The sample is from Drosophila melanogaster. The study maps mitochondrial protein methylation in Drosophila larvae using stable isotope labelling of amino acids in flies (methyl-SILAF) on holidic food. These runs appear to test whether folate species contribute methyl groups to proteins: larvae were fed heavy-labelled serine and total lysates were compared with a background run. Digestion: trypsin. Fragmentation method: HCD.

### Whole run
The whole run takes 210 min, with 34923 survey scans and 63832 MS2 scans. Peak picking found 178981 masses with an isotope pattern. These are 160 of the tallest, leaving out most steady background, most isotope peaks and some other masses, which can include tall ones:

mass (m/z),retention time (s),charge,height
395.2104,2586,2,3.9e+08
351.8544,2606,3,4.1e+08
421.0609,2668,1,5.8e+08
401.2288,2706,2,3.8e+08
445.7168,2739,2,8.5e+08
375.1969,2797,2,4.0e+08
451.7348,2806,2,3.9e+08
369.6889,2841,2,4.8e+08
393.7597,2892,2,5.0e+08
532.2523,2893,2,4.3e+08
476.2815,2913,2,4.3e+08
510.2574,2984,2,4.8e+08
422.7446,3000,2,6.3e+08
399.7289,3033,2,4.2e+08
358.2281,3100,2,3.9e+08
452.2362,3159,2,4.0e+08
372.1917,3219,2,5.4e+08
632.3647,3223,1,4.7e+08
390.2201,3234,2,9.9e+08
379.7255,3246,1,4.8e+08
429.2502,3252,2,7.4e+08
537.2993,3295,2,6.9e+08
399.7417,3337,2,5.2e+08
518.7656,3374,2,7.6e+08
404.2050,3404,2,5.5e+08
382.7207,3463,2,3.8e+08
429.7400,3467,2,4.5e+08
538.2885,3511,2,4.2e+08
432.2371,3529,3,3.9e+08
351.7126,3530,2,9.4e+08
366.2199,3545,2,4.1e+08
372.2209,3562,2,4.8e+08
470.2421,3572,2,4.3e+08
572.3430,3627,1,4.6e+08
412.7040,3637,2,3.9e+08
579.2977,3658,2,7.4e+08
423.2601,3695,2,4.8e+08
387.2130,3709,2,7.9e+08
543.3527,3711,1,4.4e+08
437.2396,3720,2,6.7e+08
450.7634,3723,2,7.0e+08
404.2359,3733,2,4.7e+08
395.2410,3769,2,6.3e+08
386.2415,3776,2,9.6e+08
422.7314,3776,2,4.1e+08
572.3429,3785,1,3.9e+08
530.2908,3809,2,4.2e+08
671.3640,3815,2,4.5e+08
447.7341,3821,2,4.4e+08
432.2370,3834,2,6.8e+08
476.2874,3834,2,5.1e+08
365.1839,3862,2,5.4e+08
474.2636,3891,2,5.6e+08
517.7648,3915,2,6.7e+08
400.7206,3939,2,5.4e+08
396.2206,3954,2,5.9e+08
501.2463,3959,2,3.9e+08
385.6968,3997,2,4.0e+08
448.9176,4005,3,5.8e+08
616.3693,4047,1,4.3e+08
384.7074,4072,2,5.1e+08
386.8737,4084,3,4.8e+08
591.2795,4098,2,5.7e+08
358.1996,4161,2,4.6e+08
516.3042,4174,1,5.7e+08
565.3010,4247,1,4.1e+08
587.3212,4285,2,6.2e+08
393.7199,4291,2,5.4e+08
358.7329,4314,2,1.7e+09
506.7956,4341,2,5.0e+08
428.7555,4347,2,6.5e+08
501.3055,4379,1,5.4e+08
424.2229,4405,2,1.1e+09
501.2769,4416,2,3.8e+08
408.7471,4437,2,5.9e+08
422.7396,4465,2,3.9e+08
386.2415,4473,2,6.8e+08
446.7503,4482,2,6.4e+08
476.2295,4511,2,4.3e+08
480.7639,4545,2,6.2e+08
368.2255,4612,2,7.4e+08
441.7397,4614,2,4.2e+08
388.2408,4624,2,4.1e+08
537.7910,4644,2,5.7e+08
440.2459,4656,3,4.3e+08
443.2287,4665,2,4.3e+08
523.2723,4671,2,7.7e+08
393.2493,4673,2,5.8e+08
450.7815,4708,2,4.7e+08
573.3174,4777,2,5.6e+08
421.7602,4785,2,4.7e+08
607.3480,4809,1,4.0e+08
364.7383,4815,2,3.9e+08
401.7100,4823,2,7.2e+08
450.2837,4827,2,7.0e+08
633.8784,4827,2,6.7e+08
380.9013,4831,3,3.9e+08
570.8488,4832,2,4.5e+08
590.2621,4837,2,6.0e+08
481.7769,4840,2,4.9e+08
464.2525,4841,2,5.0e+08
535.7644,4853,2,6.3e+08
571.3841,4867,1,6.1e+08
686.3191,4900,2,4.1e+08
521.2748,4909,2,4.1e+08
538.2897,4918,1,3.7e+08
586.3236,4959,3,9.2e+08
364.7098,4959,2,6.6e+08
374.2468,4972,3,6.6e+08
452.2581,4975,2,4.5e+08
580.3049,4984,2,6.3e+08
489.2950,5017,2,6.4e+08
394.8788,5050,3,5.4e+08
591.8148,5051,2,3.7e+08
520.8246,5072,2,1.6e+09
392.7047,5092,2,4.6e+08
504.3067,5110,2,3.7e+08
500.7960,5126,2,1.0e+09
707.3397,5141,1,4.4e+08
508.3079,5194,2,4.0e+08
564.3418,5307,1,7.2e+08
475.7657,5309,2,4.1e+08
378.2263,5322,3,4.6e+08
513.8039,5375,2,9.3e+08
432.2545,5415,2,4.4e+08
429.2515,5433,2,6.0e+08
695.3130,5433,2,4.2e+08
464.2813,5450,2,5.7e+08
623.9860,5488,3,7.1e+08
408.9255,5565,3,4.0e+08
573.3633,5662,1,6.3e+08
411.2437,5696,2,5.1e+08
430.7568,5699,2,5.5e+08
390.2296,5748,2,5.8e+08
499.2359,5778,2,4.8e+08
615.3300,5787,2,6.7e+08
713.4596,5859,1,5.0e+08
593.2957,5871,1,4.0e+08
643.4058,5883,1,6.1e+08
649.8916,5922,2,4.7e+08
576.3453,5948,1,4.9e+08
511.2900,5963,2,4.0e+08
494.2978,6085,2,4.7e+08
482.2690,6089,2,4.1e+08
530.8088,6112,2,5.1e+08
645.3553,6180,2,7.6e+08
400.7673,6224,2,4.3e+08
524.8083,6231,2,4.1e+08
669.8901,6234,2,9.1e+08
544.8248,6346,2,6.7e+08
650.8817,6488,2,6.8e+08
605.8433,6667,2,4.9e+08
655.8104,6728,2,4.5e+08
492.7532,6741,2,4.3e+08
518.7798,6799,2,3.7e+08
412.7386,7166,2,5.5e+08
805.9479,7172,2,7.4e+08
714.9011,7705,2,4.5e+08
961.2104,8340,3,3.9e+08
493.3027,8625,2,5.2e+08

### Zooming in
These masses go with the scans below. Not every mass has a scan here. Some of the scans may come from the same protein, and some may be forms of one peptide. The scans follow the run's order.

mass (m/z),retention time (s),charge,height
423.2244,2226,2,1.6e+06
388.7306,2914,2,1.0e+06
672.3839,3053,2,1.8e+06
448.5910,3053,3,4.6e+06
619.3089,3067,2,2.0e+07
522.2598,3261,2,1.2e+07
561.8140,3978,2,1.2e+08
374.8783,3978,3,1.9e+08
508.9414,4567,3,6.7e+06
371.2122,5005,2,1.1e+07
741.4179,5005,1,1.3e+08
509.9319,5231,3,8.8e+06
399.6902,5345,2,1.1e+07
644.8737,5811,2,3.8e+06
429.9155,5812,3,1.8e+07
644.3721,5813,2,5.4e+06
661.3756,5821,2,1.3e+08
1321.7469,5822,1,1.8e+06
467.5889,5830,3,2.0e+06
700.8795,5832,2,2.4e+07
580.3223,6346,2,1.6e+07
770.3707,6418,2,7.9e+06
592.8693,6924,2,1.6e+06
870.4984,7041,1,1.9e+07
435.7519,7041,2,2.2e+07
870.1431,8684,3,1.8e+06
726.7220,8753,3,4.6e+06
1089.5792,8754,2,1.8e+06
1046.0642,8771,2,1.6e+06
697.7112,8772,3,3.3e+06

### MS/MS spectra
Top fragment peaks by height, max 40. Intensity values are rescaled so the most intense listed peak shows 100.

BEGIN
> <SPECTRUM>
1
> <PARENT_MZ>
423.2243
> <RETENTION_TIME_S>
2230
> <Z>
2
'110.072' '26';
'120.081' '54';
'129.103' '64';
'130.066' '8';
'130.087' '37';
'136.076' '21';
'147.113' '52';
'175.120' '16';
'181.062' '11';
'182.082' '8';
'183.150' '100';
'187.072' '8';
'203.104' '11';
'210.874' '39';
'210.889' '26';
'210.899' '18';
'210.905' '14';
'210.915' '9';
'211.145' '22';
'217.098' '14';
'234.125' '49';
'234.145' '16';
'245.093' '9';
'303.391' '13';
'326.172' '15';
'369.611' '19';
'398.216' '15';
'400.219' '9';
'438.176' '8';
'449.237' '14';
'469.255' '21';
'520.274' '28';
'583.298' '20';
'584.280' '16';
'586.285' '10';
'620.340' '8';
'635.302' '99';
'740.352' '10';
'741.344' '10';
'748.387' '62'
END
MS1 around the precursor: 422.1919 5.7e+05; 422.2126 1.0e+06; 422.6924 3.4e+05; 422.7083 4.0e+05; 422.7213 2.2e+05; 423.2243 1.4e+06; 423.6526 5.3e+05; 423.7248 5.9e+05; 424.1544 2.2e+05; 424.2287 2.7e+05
Possible identities:
  PLDASQSK | 99%
Protein: ATP synthase subunit O, mitochondrial (ATPsynO, Q24439)
Matched peaks: 129.103 is y1-H2O; 130.087 is y1-NH3; 147.113 is y1; 183.150 is a2; 187.072 is DA internal; 211.145 is b2; 234.145 is y2; 326.172 is b3; 449.237 is y4; 520.274 is y5; 635.302 is y6; 748.387 is y7

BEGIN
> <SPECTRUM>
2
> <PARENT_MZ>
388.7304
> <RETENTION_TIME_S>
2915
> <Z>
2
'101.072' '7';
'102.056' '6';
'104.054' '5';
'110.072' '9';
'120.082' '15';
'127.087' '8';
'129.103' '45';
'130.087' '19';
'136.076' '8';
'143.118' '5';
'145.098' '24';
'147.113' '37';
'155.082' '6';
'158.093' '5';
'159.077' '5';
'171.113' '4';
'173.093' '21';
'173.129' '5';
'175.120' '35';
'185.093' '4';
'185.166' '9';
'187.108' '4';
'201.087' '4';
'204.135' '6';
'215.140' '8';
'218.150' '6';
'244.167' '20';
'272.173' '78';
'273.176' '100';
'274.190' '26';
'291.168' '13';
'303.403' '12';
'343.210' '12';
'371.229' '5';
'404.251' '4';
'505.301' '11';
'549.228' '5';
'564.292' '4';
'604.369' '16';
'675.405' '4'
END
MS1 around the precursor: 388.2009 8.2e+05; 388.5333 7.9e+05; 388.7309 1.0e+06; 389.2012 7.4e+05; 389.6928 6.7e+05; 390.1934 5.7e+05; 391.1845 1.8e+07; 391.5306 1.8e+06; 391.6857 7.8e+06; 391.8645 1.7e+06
Possible identities:
  TAVTISGK | 99%
Protein: Mitochondrial ribosomal protein S11 (mRpS11, Q9VEN6)
Matched peaks: 129.103 is y1-H2O; 130.087 is y1-NH3; 145.098 is a2; 147.113 is y1; 155.082 is b2-H2O; 173.093 is b2; 187.108 is y2-NH3; 204.135 is y2; 244.167 is a3; 291.168 is y3; 404.251 is y4; 505.301 is y5; 604.369 is y6; 675.405 is y7

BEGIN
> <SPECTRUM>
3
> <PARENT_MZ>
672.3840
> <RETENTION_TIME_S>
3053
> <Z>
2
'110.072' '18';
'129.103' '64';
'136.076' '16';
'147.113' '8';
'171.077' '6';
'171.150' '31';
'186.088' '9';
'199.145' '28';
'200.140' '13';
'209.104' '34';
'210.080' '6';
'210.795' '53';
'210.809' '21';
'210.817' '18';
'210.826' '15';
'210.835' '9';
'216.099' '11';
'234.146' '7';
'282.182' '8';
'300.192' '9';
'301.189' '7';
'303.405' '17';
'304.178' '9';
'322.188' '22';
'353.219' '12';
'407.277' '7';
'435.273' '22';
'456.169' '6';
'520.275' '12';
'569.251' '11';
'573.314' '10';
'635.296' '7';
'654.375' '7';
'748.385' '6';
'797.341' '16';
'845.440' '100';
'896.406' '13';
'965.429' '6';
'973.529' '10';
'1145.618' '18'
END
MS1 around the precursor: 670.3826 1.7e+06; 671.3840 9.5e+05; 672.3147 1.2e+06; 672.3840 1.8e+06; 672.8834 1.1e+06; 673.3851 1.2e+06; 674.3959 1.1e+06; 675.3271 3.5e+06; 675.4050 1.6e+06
Relative to scan 1, this peptide measures about 498.32 Da heavier. Shared peaks include that scan's y1, y2, y5, y6 and y7.
Possible identities:
  VVTAKPLDASQSK | 99%
Protein: ATP synthase subunit O, mitochondrial (ATPsynO, Q24439)
Matched peaks: 129.103 is y1-H2O; 147.113 is y1; 171.150 is a2; 199.145 is b2; 234.146 is y2; 282.182 is b3-H2O; 300.192 is b3; 301.189 is TAK internal; 353.219 is b4-H2O; 520.275 is y5; 573.314 is y11++; 635.296 is y6; 748.385 is y7; 845.440 is y8; 973.529 is y9; 1145.618 is y11

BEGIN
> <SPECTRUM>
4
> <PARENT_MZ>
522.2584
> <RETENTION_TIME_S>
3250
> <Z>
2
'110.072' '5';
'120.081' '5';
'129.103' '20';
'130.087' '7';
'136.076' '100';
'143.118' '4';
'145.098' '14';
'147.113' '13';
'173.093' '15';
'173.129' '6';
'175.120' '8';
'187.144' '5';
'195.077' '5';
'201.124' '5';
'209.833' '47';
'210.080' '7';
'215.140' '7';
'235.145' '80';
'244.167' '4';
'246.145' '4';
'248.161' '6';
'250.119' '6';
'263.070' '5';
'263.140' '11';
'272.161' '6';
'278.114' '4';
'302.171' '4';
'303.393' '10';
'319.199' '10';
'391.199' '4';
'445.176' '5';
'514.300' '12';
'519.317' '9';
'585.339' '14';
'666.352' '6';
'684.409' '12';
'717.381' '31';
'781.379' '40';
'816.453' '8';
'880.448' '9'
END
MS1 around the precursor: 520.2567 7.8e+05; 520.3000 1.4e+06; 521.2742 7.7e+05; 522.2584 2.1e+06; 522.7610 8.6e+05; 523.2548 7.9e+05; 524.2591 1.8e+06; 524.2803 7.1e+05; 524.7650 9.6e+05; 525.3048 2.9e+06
Possible identities:
  YVDM[Oxidation]SIATK | 99%
Protein: ATP synthase subunit O, mitochondrial (ATPsynO, Q24439)
Matched peaks: 129.103 is y1-H2O; 130.087 is y1-NH3; 136.076 is Y immonium; 145.098 is AT-CO internal; 147.113 is y1; 173.093 is AT internal; 173.129 is SI-CO internal; 201.124 is SI internal; 235.145 is a2; 248.161 is y2; 263.070 is DM[Oxidation] internal; 263.140 is b2; 272.161 is SIA internal; 302.171 is y3-NH3; 319.199 is y3; 519.317 is y5; 666.352 is y6; 717.381 is y7-CH4SO; 781.379 is y7; 816.453 is y8-CH4SO; 880.448 is y8

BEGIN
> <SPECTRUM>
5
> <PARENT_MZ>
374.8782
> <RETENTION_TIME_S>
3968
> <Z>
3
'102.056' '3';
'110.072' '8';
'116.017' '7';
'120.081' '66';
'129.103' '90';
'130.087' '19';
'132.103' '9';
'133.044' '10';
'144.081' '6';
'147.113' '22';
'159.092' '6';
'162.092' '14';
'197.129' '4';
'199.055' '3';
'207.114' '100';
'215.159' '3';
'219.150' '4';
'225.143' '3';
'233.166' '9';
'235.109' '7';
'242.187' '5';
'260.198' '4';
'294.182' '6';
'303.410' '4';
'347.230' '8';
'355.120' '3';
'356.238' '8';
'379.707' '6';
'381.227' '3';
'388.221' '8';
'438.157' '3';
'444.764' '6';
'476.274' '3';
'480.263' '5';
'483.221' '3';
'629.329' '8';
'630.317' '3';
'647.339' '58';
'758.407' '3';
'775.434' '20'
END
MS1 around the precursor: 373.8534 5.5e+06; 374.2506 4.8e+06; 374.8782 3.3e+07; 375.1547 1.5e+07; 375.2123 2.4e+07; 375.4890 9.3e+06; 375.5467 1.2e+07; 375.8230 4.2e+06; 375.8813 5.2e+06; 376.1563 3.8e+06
Possible identities:
  SFLKGNESLK | 99%
Protein: ATP synthase subunit O, mitochondrial (ATPsynO, Q24439)
Matched peaks: 102.056 is E immonium; 120.081 is F immonium; 129.103 is y1-H2O; 130.087 is y1-NH3; 147.113 is y1; 207.114 is a2; 235.109 is b2; 242.187 is y2-H2O; 260.198 is y2; 347.230 is y3; 379.707 is y7-NH3++; 388.221 is y7++; 444.764 is y8++; 476.274 is y4; 758.407 is y7-NH3; 775.434 is y7

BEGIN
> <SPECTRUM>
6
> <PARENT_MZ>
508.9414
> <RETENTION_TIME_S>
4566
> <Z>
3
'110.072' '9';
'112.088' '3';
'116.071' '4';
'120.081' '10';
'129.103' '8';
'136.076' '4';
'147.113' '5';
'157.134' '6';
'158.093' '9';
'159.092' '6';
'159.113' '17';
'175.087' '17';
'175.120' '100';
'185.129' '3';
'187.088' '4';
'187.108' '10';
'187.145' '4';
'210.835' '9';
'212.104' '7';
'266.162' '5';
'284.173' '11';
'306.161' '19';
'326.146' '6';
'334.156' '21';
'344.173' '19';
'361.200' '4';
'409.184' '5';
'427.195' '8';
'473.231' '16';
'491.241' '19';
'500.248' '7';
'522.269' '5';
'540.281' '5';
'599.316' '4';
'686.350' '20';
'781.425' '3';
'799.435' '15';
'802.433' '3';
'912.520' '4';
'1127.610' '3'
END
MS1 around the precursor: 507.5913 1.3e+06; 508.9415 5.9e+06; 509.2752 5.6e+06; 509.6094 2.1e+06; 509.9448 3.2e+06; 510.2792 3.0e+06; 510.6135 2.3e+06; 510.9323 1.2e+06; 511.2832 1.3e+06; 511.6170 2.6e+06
Possible identities:
  VSPNNTIISVTDHK | 99%
Protein: Mitochondrial ribosomal protein S11 (mRpS11, Q9VEN6)
Matched peaks: 110.072 is H immonium; 129.103 is y1-H2O; 147.113 is y1; 159.113 is a2; 187.108 is b2; 266.162 is y2-H2O; 284.173 is y2; 326.146 is PNN internal; 427.195 is PNNT internal; 500.248 is y4; 540.281 is PNNTI internal; 599.316 is y5; 686.350 is y6; 781.425 is y7-H2O; 799.435 is y7; 912.520 is y8; 1127.610 is y10

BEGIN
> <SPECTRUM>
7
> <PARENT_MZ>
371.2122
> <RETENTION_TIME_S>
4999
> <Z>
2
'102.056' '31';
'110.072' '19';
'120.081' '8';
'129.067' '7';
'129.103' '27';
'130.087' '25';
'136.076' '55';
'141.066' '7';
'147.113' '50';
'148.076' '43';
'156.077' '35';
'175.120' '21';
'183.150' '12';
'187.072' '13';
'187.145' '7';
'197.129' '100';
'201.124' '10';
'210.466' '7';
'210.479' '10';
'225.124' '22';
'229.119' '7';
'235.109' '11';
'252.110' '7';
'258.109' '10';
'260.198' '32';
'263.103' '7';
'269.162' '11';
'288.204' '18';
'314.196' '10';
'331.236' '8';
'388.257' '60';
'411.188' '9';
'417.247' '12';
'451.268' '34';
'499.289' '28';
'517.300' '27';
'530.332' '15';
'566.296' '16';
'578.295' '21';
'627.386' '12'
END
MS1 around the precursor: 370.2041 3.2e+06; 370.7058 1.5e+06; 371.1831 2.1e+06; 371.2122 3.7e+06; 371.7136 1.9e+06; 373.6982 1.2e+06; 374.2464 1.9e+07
Possible identities:
  [Gln->pyro-Glu]-QLEGALK | 90%
Protein: ATP synthase subunit O, mitochondrial (ATPsynO, Q24439)
Matched peaks: 102.056 is E immonium; 129.067 is GA internal; 129.103 is y1-H2O; 130.087 is y1-NH3; 147.113 is y1; 187.072 is EG internal; 197.129 is a2; 225.124 is b2; 258.109 is EGA internal; 260.198 is y2; 331.236 is y3; 388.257 is y4; 411.188 is b4; 499.289 is y5-H2O; 517.300 is y5

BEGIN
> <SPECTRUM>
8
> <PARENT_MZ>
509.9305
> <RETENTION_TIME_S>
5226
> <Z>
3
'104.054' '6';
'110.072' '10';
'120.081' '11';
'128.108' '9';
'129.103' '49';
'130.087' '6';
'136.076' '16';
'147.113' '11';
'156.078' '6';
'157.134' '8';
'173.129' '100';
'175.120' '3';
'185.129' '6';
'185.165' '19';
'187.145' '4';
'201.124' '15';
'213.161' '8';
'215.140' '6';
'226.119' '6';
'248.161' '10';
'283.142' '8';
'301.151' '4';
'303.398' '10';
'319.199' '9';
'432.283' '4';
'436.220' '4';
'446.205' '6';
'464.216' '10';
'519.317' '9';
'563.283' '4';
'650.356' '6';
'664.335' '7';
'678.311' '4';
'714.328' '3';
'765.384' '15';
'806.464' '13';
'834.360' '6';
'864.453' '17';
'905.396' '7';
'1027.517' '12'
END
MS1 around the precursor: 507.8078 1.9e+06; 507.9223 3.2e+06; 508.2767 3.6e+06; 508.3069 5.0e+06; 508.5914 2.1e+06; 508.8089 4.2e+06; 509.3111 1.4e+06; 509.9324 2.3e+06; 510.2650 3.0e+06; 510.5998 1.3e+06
Against scan 4, the neutral mass is about 484.27 Da heavier. Shared peaks include that scan's y1, y2, y3 and y5.
Possible identities:
  SIGDKYVDMSIATK | 99%
Protein: ATP synthase subunit O, mitochondrial (ATPsynO, Q24439)
Matched peaks: 104.054 is M immonium; 129.103 is y1-H2O; 130.087 is y1-NH3; 136.076 is Y immonium; 147.113 is y1; 157.134 is IA-CO internal; 173.129 is a2; 185.129 is IA internal; 201.124 is b2; 248.161 is y2; 301.151 is GDK internal; 319.199 is y3; 432.283 is y4; 464.216 is GDKY internal; 519.317 is y5; 650.356 is y6; 664.335 is b6; 765.384 is y7; 864.453 is y8; 1027.517 is y9

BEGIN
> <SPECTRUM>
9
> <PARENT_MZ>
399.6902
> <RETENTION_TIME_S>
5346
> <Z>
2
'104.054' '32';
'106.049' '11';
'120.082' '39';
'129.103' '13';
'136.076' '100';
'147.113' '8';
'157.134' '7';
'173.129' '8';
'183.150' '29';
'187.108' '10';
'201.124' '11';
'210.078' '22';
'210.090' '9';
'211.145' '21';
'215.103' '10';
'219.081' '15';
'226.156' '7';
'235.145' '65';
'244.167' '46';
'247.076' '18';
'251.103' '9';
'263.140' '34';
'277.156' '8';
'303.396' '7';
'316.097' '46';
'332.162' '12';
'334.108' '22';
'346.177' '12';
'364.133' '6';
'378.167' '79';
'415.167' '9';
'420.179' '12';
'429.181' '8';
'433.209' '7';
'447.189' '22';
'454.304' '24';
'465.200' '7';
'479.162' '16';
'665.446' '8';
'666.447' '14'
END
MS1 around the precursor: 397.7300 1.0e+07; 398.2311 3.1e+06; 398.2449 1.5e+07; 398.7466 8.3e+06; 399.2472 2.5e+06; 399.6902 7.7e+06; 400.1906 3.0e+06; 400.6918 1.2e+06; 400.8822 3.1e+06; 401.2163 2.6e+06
Possible identities: no peptide assigned

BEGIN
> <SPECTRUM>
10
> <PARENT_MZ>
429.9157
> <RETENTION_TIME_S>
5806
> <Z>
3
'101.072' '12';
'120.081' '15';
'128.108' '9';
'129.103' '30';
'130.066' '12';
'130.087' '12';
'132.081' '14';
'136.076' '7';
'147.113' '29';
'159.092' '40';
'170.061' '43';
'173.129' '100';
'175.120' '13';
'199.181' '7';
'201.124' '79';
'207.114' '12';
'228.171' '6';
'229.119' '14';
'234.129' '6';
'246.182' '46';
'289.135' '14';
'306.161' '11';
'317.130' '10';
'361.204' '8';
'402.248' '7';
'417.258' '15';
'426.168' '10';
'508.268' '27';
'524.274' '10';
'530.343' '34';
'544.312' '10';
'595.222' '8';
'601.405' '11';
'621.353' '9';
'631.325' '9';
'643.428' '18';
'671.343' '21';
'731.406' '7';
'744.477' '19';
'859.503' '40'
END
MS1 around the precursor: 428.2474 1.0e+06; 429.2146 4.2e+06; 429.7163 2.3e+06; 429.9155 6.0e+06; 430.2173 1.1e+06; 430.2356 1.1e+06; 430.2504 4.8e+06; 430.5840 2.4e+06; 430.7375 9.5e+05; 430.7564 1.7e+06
Possible identities:
  TVDIDTLINRK | 99%
Protein: Mitochondrial ribosomal protein S11 (mRpS11, Q9VEN6)
Matched peaks: 129.103 is y1-H2O; 130.087 is y1-NH3; 147.113 is y1; 173.129 is a2; 201.124 is b2; 229.119 is DI internal; 417.258 is y3; 530.343 is y4; 544.312 is y9++; 643.428 is y5; 744.477 is y6; 859.503 is y7

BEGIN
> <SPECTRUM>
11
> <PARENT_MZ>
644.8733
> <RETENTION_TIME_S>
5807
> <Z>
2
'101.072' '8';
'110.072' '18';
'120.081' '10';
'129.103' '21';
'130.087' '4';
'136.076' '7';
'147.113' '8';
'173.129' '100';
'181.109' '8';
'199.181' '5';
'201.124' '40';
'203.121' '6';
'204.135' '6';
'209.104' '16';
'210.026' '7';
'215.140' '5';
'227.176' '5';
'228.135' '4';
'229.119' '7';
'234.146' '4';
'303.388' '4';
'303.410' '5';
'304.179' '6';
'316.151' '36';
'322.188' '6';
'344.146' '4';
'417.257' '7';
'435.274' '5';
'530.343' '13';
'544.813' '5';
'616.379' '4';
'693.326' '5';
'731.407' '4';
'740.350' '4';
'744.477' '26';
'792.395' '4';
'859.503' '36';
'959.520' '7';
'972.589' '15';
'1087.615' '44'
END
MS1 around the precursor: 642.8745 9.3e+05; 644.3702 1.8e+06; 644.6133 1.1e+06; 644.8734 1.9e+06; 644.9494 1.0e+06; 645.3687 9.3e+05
Possible identities:
  TVDIDTLINRK via the M+1 peak | 99%
Protein: Mitochondrial ribosomal protein S11 (mRpS11, Q9VEN6)
Matched peaks: 129.103 is y1-H2O; 130.087 is y1-NH3; 147.113 is y1; 173.129 is a2; 199.181 is LI-CO internal; 201.124 is b2; 215.140 is TL internal; 227.176 is LI internal; 228.135 is IN internal; 229.119 is DI internal; 316.151 is b3; 344.146 is DID internal; 417.257 is y3; 530.343 is y4; 744.477 is y6; 859.503 is y7; 972.589 is y8; 1087.615 is y9

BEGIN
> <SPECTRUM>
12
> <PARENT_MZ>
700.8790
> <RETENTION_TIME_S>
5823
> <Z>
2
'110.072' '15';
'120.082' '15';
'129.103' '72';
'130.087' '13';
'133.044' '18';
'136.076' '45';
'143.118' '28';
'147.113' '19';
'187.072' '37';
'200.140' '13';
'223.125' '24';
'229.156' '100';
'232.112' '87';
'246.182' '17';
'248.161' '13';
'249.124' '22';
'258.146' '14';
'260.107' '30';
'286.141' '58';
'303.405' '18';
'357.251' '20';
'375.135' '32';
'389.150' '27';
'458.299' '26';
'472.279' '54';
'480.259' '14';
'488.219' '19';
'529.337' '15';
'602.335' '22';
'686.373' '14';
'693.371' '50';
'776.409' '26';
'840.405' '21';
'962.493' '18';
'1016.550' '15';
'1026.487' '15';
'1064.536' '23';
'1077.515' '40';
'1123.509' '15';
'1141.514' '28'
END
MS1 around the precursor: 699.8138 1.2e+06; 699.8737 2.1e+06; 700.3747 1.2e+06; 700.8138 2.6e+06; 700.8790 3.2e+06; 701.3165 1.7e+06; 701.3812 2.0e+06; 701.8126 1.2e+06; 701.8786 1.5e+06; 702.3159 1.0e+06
Possible identities:
  GEVVC[Carbamidomethyl]EVVTAKPL | 98%
Protein: ATP synthase subunit O, mitochondrial (ATPsynO, Q24439)
Matched peaks: 133.044 is C(cam) immonium; 187.072 is b2; 229.156 is y2; 258.146 is a3; 286.141 is b3; 357.251 is y3; 389.150 is VC[Carbamidomethyl]E internal; 488.219 is EVVC[Carbamidomethyl] internal; 529.337 is y5; 1016.550 is y9

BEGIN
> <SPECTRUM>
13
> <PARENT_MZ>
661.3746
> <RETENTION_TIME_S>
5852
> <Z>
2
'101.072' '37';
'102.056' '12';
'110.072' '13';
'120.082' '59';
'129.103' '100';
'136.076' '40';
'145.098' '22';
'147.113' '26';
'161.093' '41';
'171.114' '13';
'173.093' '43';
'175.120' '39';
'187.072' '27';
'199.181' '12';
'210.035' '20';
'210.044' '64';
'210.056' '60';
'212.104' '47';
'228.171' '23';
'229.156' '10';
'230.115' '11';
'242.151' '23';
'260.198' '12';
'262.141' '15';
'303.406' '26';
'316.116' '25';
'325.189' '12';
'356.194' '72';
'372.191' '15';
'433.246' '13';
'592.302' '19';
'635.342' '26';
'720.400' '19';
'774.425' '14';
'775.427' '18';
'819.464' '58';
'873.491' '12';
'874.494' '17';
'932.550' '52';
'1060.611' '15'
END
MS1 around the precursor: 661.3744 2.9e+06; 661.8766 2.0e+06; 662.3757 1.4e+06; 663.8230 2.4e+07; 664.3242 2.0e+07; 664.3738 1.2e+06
Possible identities:
  VKLYTDVIQTAA | 99%
Protein: ATP synthase subunit O, mitochondrial (ATPsynO, Q24439)
Matched peaks: 101.072 is Q immonium; 136.076 is Y immonium; 161.093 is y2; 228.171 is b2; 262.141 is y3; 372.191 is y4-H2O; 720.400 is b6; 819.464 is b7; 932.550 is b8; 1060.611 is b9

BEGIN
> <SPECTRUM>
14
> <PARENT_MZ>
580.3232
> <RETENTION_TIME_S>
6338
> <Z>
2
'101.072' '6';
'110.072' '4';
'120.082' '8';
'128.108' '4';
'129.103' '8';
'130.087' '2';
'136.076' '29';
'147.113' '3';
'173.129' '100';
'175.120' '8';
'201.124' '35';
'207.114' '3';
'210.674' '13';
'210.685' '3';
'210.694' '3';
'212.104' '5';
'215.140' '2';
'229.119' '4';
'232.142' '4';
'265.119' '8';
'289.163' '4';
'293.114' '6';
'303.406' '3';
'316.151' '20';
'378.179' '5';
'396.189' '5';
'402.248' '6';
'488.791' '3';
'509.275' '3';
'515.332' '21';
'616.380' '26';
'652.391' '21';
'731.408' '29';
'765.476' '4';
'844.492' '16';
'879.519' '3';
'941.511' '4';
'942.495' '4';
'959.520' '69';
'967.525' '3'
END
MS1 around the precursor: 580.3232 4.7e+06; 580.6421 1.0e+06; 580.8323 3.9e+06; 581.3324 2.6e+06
Relative to scan 10, the neutral mass is about 128.09 Da lighter. The peaks in common include scan 10's b2. Shifted by that mass: that scan's y3 to 289.163 (y2 here), y4 to 402.248 (y3 here), y5 to 515.332 (y4 here), y6 to 616.380 (y5 here), y7 to 731.408 (y6 here).
Possible identities:
  TVDIDTLINR | 99%
Protein: Mitochondrial ribosomal protein S11 (mRpS11, Q9VEN6)
Matched peaks: 173.129 is a2; 175.120 is y1; 201.124 is b2; 215.140 is TL internal; 229.119 is DI internal; 289.163 is y2; 316.151 is b3; 402.248 is y3; 515.332 is y4; 616.380 is y5; 731.408 is y6; 844.492 is y7; 941.511 is y8-H2O; 942.495 is y8-NH3; 959.520 is y8

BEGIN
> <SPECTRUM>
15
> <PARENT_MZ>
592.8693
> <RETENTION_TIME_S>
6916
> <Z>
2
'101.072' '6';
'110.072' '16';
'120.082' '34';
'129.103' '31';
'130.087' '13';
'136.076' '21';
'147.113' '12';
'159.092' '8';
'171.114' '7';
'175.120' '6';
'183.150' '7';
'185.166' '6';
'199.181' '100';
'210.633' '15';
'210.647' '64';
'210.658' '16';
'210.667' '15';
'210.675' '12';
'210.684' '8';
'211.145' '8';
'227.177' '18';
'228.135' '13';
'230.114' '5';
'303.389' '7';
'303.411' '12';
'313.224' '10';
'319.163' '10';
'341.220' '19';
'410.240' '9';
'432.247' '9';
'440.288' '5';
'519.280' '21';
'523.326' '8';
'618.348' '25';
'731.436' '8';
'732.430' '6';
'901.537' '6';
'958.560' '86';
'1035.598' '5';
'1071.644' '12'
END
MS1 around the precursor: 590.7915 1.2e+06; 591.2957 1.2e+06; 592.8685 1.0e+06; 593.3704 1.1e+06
Possible identities:
  IIGGLIVSIGDK | 99%
Protein: ATP synthase subunit O, mitochondrial (ATPsynO, Q24439)
Matched peaks: 129.103 is y1-H2O; 130.087 is y1-NH3; 147.113 is y1; 171.114 is IG internal; 199.181 is a2; 227.177 is b2; 228.135 is IGG internal; 313.224 is a4; 319.163 is y3; 341.220 is b4; 432.247 is y4; 519.280 is y5; 618.348 is y6; 731.436 is y7; 901.537 is y9; 958.560 is y10; 1071.644 is y11

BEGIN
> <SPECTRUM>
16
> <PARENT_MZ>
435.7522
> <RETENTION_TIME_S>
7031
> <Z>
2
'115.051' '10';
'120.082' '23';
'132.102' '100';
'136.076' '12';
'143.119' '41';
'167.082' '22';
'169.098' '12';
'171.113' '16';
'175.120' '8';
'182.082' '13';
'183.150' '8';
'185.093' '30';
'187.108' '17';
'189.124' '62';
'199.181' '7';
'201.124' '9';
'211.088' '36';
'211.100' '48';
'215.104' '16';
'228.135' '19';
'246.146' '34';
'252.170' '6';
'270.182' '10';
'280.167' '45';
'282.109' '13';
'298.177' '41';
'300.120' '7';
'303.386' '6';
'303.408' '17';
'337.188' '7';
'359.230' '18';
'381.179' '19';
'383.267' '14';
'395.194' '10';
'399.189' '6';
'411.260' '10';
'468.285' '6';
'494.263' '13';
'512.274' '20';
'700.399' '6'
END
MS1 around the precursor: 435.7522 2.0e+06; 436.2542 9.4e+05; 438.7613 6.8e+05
Possible identities:
  VDPSIIGGL | 99%
Protein: ATP synthase subunit O, mitochondrial (ATPsynO, Q24439)
Matched peaks: 132.102 is y1; 171.113 is y2-H2O; 187.108 is a2; 189.124 is y2; 215.104 is b2; 228.135 is y3-H2O; 246.146 is y3; 280.167 is PSI-H2O internal; 282.109 is DPS-H2O internal; 298.177 is PSI internal; 300.120 is DPS internal; 359.230 is y4; 381.179 is b4-H2O; 399.189 is b4; 411.260 is PSII internal; 468.285 is PSIIG internal; 494.263 is b5-H2O; 512.274 is b5

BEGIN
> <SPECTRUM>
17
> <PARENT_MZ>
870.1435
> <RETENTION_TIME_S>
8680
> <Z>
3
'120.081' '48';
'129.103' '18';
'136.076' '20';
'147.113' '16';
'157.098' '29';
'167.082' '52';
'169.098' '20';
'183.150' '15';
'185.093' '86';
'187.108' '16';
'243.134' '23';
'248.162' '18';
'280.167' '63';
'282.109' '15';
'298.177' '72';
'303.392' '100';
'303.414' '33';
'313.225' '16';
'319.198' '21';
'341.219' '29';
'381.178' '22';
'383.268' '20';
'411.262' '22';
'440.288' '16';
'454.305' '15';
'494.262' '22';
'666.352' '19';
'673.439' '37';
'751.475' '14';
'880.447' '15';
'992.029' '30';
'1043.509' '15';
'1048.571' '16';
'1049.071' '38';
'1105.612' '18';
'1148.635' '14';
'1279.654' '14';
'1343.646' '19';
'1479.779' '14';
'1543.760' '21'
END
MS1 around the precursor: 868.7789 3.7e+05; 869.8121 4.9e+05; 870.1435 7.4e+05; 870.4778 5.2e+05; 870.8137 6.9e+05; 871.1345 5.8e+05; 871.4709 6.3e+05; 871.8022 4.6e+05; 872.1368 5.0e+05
Possible identities:
  VDPSIIGGLIVSIGDKYVDM[Oxidation]SIATK via the M+1 peak | 90%
Protein: ATP synthase subunit O, mitochondrial (ATPsynO, Q24439)
Matched peaks: 129.103 is y1-H2O; 136.076 is Y immonium; 147.113 is y1; 187.108 is a2; 248.162 is y2; 280.167 is PSI-H2O internal; 298.177 is PSI internal; 319.198 is y3; 341.219 is IIGG internal; 381.178 is b4-H2O; 383.268 is GLIV internal; 411.262 is PSII internal; 494.262 is b5-H2O; 666.352 is y6; 880.447 is y8; 992.029 is y19++; 1043.509 is y9; 1048.571 is y20++; 1049.071 is y20++ 13C; 1148.635 is y22++; 1279.654 is y12-CH4SO; 1343.646 is y12; 1479.779 is y14-CH4SO; 1543.760 is y14

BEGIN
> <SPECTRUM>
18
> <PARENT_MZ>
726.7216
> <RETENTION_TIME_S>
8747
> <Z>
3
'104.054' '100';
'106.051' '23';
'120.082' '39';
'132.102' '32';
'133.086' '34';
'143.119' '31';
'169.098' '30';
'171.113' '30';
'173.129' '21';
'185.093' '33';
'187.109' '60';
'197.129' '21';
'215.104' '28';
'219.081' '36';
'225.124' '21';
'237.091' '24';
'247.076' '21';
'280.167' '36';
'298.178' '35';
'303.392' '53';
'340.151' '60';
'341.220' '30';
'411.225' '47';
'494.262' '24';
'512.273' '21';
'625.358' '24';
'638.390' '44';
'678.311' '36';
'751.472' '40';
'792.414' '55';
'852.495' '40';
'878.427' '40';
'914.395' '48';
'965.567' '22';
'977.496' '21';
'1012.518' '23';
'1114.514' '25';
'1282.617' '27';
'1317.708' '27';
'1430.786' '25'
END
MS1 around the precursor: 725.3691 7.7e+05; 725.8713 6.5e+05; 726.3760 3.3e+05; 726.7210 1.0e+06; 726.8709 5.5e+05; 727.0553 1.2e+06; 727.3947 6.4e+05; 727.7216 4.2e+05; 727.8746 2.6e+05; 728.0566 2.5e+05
Possible identities:
  VDPSIIGGLIVSIGDKYVDMS | 90%
Protein: ATP synthase subunit O, mitochondrial (ATPsynO, Q24439)
Matched peaks: 104.054 is M immonium; 106.051 is y1; 187.109 is a2; 215.104 is b2; 219.081 is y2-H2O; 237.091 is y2; 280.167 is PSI-H2O internal; 298.178 is PSI internal; 341.220 is IIGG internal; 494.262 is b5-H2O; 512.273 is b5; 625.358 is b6; 914.395 is y8; 965.567 is b10; 1114.514 is y10

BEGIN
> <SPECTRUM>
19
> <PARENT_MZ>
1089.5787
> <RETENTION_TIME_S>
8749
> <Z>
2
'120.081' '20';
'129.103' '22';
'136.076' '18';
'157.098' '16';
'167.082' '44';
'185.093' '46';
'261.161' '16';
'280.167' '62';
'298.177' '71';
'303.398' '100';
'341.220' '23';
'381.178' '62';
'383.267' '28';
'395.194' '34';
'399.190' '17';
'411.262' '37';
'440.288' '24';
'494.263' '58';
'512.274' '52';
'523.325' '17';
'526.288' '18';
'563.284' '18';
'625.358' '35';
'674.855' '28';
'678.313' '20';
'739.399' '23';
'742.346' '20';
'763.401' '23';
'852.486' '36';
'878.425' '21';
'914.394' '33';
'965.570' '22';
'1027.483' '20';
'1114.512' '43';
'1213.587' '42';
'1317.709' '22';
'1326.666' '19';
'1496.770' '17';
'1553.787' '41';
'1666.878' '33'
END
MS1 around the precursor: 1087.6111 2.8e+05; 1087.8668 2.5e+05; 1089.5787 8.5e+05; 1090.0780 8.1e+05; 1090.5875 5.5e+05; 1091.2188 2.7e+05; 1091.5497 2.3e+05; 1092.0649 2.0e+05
Same neutral mass as scan 18, in a different charge state and at about the same time. Shared peaks include that scan's b5, b6, b10, y8 and y10.
Possible identities:
  VDPSIIGGLIVSIGDKYVDMS | 99%
Protein: ATP synthase subunit O, mitochondrial (ATPsynO, Q24439)
Matched peaks: 136.076 is Y immonium; 157.098 is PS-CO internal; 167.082 is PS-H2O internal; 185.093 is PS internal; 280.167 is PSI-H2O internal; 298.177 is PSI internal; 341.220 is IIGG internal; 381.178 is b4-H2O; 383.267 is GLIV internal; 399.190 is b4; 411.262 is PSII internal; 494.263 is b5-H2O; 512.274 is b5; 625.358 is b6; 739.399 is b8; 742.346 is y6; 852.486 is b9; 914.394 is y8; 965.570 is b10; 1027.483 is y9; 1114.512 is y10; 1213.587 is y11; 1326.666 is y12; 1496.770 is y14; 1553.787 is y15; 1666.878 is y16

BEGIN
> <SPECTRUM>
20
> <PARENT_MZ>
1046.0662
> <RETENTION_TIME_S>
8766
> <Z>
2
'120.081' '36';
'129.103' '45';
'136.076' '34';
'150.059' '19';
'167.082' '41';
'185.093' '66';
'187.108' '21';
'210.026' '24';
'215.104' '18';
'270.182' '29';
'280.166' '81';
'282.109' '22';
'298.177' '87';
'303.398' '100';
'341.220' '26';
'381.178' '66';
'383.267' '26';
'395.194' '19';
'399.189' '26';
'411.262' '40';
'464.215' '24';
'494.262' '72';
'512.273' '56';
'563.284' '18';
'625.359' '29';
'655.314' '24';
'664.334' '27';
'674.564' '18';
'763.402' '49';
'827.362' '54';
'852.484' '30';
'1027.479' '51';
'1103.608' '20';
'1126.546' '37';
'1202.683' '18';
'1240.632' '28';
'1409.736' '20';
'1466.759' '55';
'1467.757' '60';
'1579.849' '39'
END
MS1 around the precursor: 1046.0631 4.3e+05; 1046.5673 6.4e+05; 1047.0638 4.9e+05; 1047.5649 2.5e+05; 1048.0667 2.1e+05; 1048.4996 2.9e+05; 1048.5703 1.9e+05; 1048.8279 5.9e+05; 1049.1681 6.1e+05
Relative to scan 19, this peptide measures about 87.03 Da lighter. The peaks in common include that scan's b4, b5, b6 and b9. Moved by the same mass: that scan's y6 to 655.314 (y5 here), y8 to 827.362 (y7 here), y10 to 1027.479 (y9 here), y11 to 1126.546 (y10 here), y14 to 1409.736 (y13 here).
Possible identities:
  VDPSIIGGLIVSIGDKYVDM | 99%
Protein: ATP synthase subunit O, mitochondrial (ATPsynO, Q24439)
Matched peaks: 136.076 is Y immonium; 150.059 is y1; 167.082 is PS-H2O internal; 185.093 is PS internal; 187.108 is a2; 215.104 is b2; 280.166 is PSI-H2O internal; 298.177 is PSI internal; 341.220 is IIGG internal; 381.178 is b4-H2O; 383.267 is GLIV internal; 399.189 is b4; 411.262 is PSII internal; 464.215 is GDKY internal; 494.262 is b5-H2O; 512.273 is b5; 625.359 is b6; 655.314 is y5; 827.362 is y7; 852.484 is b9; 1027.479 is y9; 1126.546 is y10; 1409.736 is y13; 1466.759 is y14; 1467.757 is y14 13C; 1579.849 is y15

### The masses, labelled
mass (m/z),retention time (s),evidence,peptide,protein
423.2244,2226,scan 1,PLDASQSK,ATPsynO
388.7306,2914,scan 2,TAVTISGK,mRpS11
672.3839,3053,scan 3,VVTAKPLDASQSK,ATPsynO
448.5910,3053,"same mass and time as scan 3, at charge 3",VVTAKPLDASQSK,ATPsynO
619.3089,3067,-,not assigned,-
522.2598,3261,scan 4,YVDM[Oxidation]SIATK,ATPsynO
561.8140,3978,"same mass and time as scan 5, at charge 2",SFLKGNESLK,ATPsynO
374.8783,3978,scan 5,SFLKGNESLK,ATPsynO
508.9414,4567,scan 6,VSPNNTIISVTDHK,mRpS11
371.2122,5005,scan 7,[Gln->pyro-Glu]-QLEGALK,ATPsynO
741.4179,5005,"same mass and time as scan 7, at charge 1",[Gln->pyro-Glu]-QLEGALK,ATPsynO
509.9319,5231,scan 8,SIGDKYVDMSIATK,ATPsynO
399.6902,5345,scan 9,not assigned,-
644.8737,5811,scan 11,TVDIDTLINRK via the M+1 peak,mRpS11
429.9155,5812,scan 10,TVDIDTLINRK,mRpS11
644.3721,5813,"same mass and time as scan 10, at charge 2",TVDIDTLINRK,mRpS11
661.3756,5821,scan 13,VKLYTDVIQTAA,ATPsynO
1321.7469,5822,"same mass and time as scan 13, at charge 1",VKLYTDVIQTAA,ATPsynO
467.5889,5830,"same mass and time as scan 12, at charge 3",GEVVC[Carbamidomethyl]EVVTAKPL,ATPsynO
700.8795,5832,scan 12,GEVVC[Carbamidomethyl]EVVTAKPL,ATPsynO
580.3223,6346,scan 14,TVDIDTLINR,mRpS11
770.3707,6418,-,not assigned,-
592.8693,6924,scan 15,IIGGLIVSIGDK,ATPsynO
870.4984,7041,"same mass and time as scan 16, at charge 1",VDPSIIGGL,ATPsynO
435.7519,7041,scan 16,VDPSIIGGL,ATPsynO
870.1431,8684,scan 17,VDPSIIGGLIVSIGDKYVDM[Oxidation]SIATK via the M+1 peak,ATPsynO
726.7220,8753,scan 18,VDPSIIGGLIVSIGDKYVDMS,ATPsynO
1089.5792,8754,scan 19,VDPSIIGGLIVSIGDKYVDMS,ATPsynO
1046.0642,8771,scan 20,VDPSIIGGLIVSIGDKYVDM,ATPsynO
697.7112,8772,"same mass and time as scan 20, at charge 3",VDPSIIGGLIVSIGDKYVDM,ATPsynO

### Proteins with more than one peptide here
- Scans 1, 3, 4, 5, 7, 8, 12, 13, 15, 16, 17, 18, 19 and 20: 13 peptides of ATP synthase subunit O, mitochondrial (ATPsynO, Q24439). These scans cover residues 133-168 and 173-209 of its 209 residues.
- Scans 2, 6, 10, 11 and 14: 4 peptides of Mitochondrial ribosomal protein S11 (mRpS11, Q9VEN6). These scans cover residues 57-67, 96-109 and 137-144 of its 200 residues.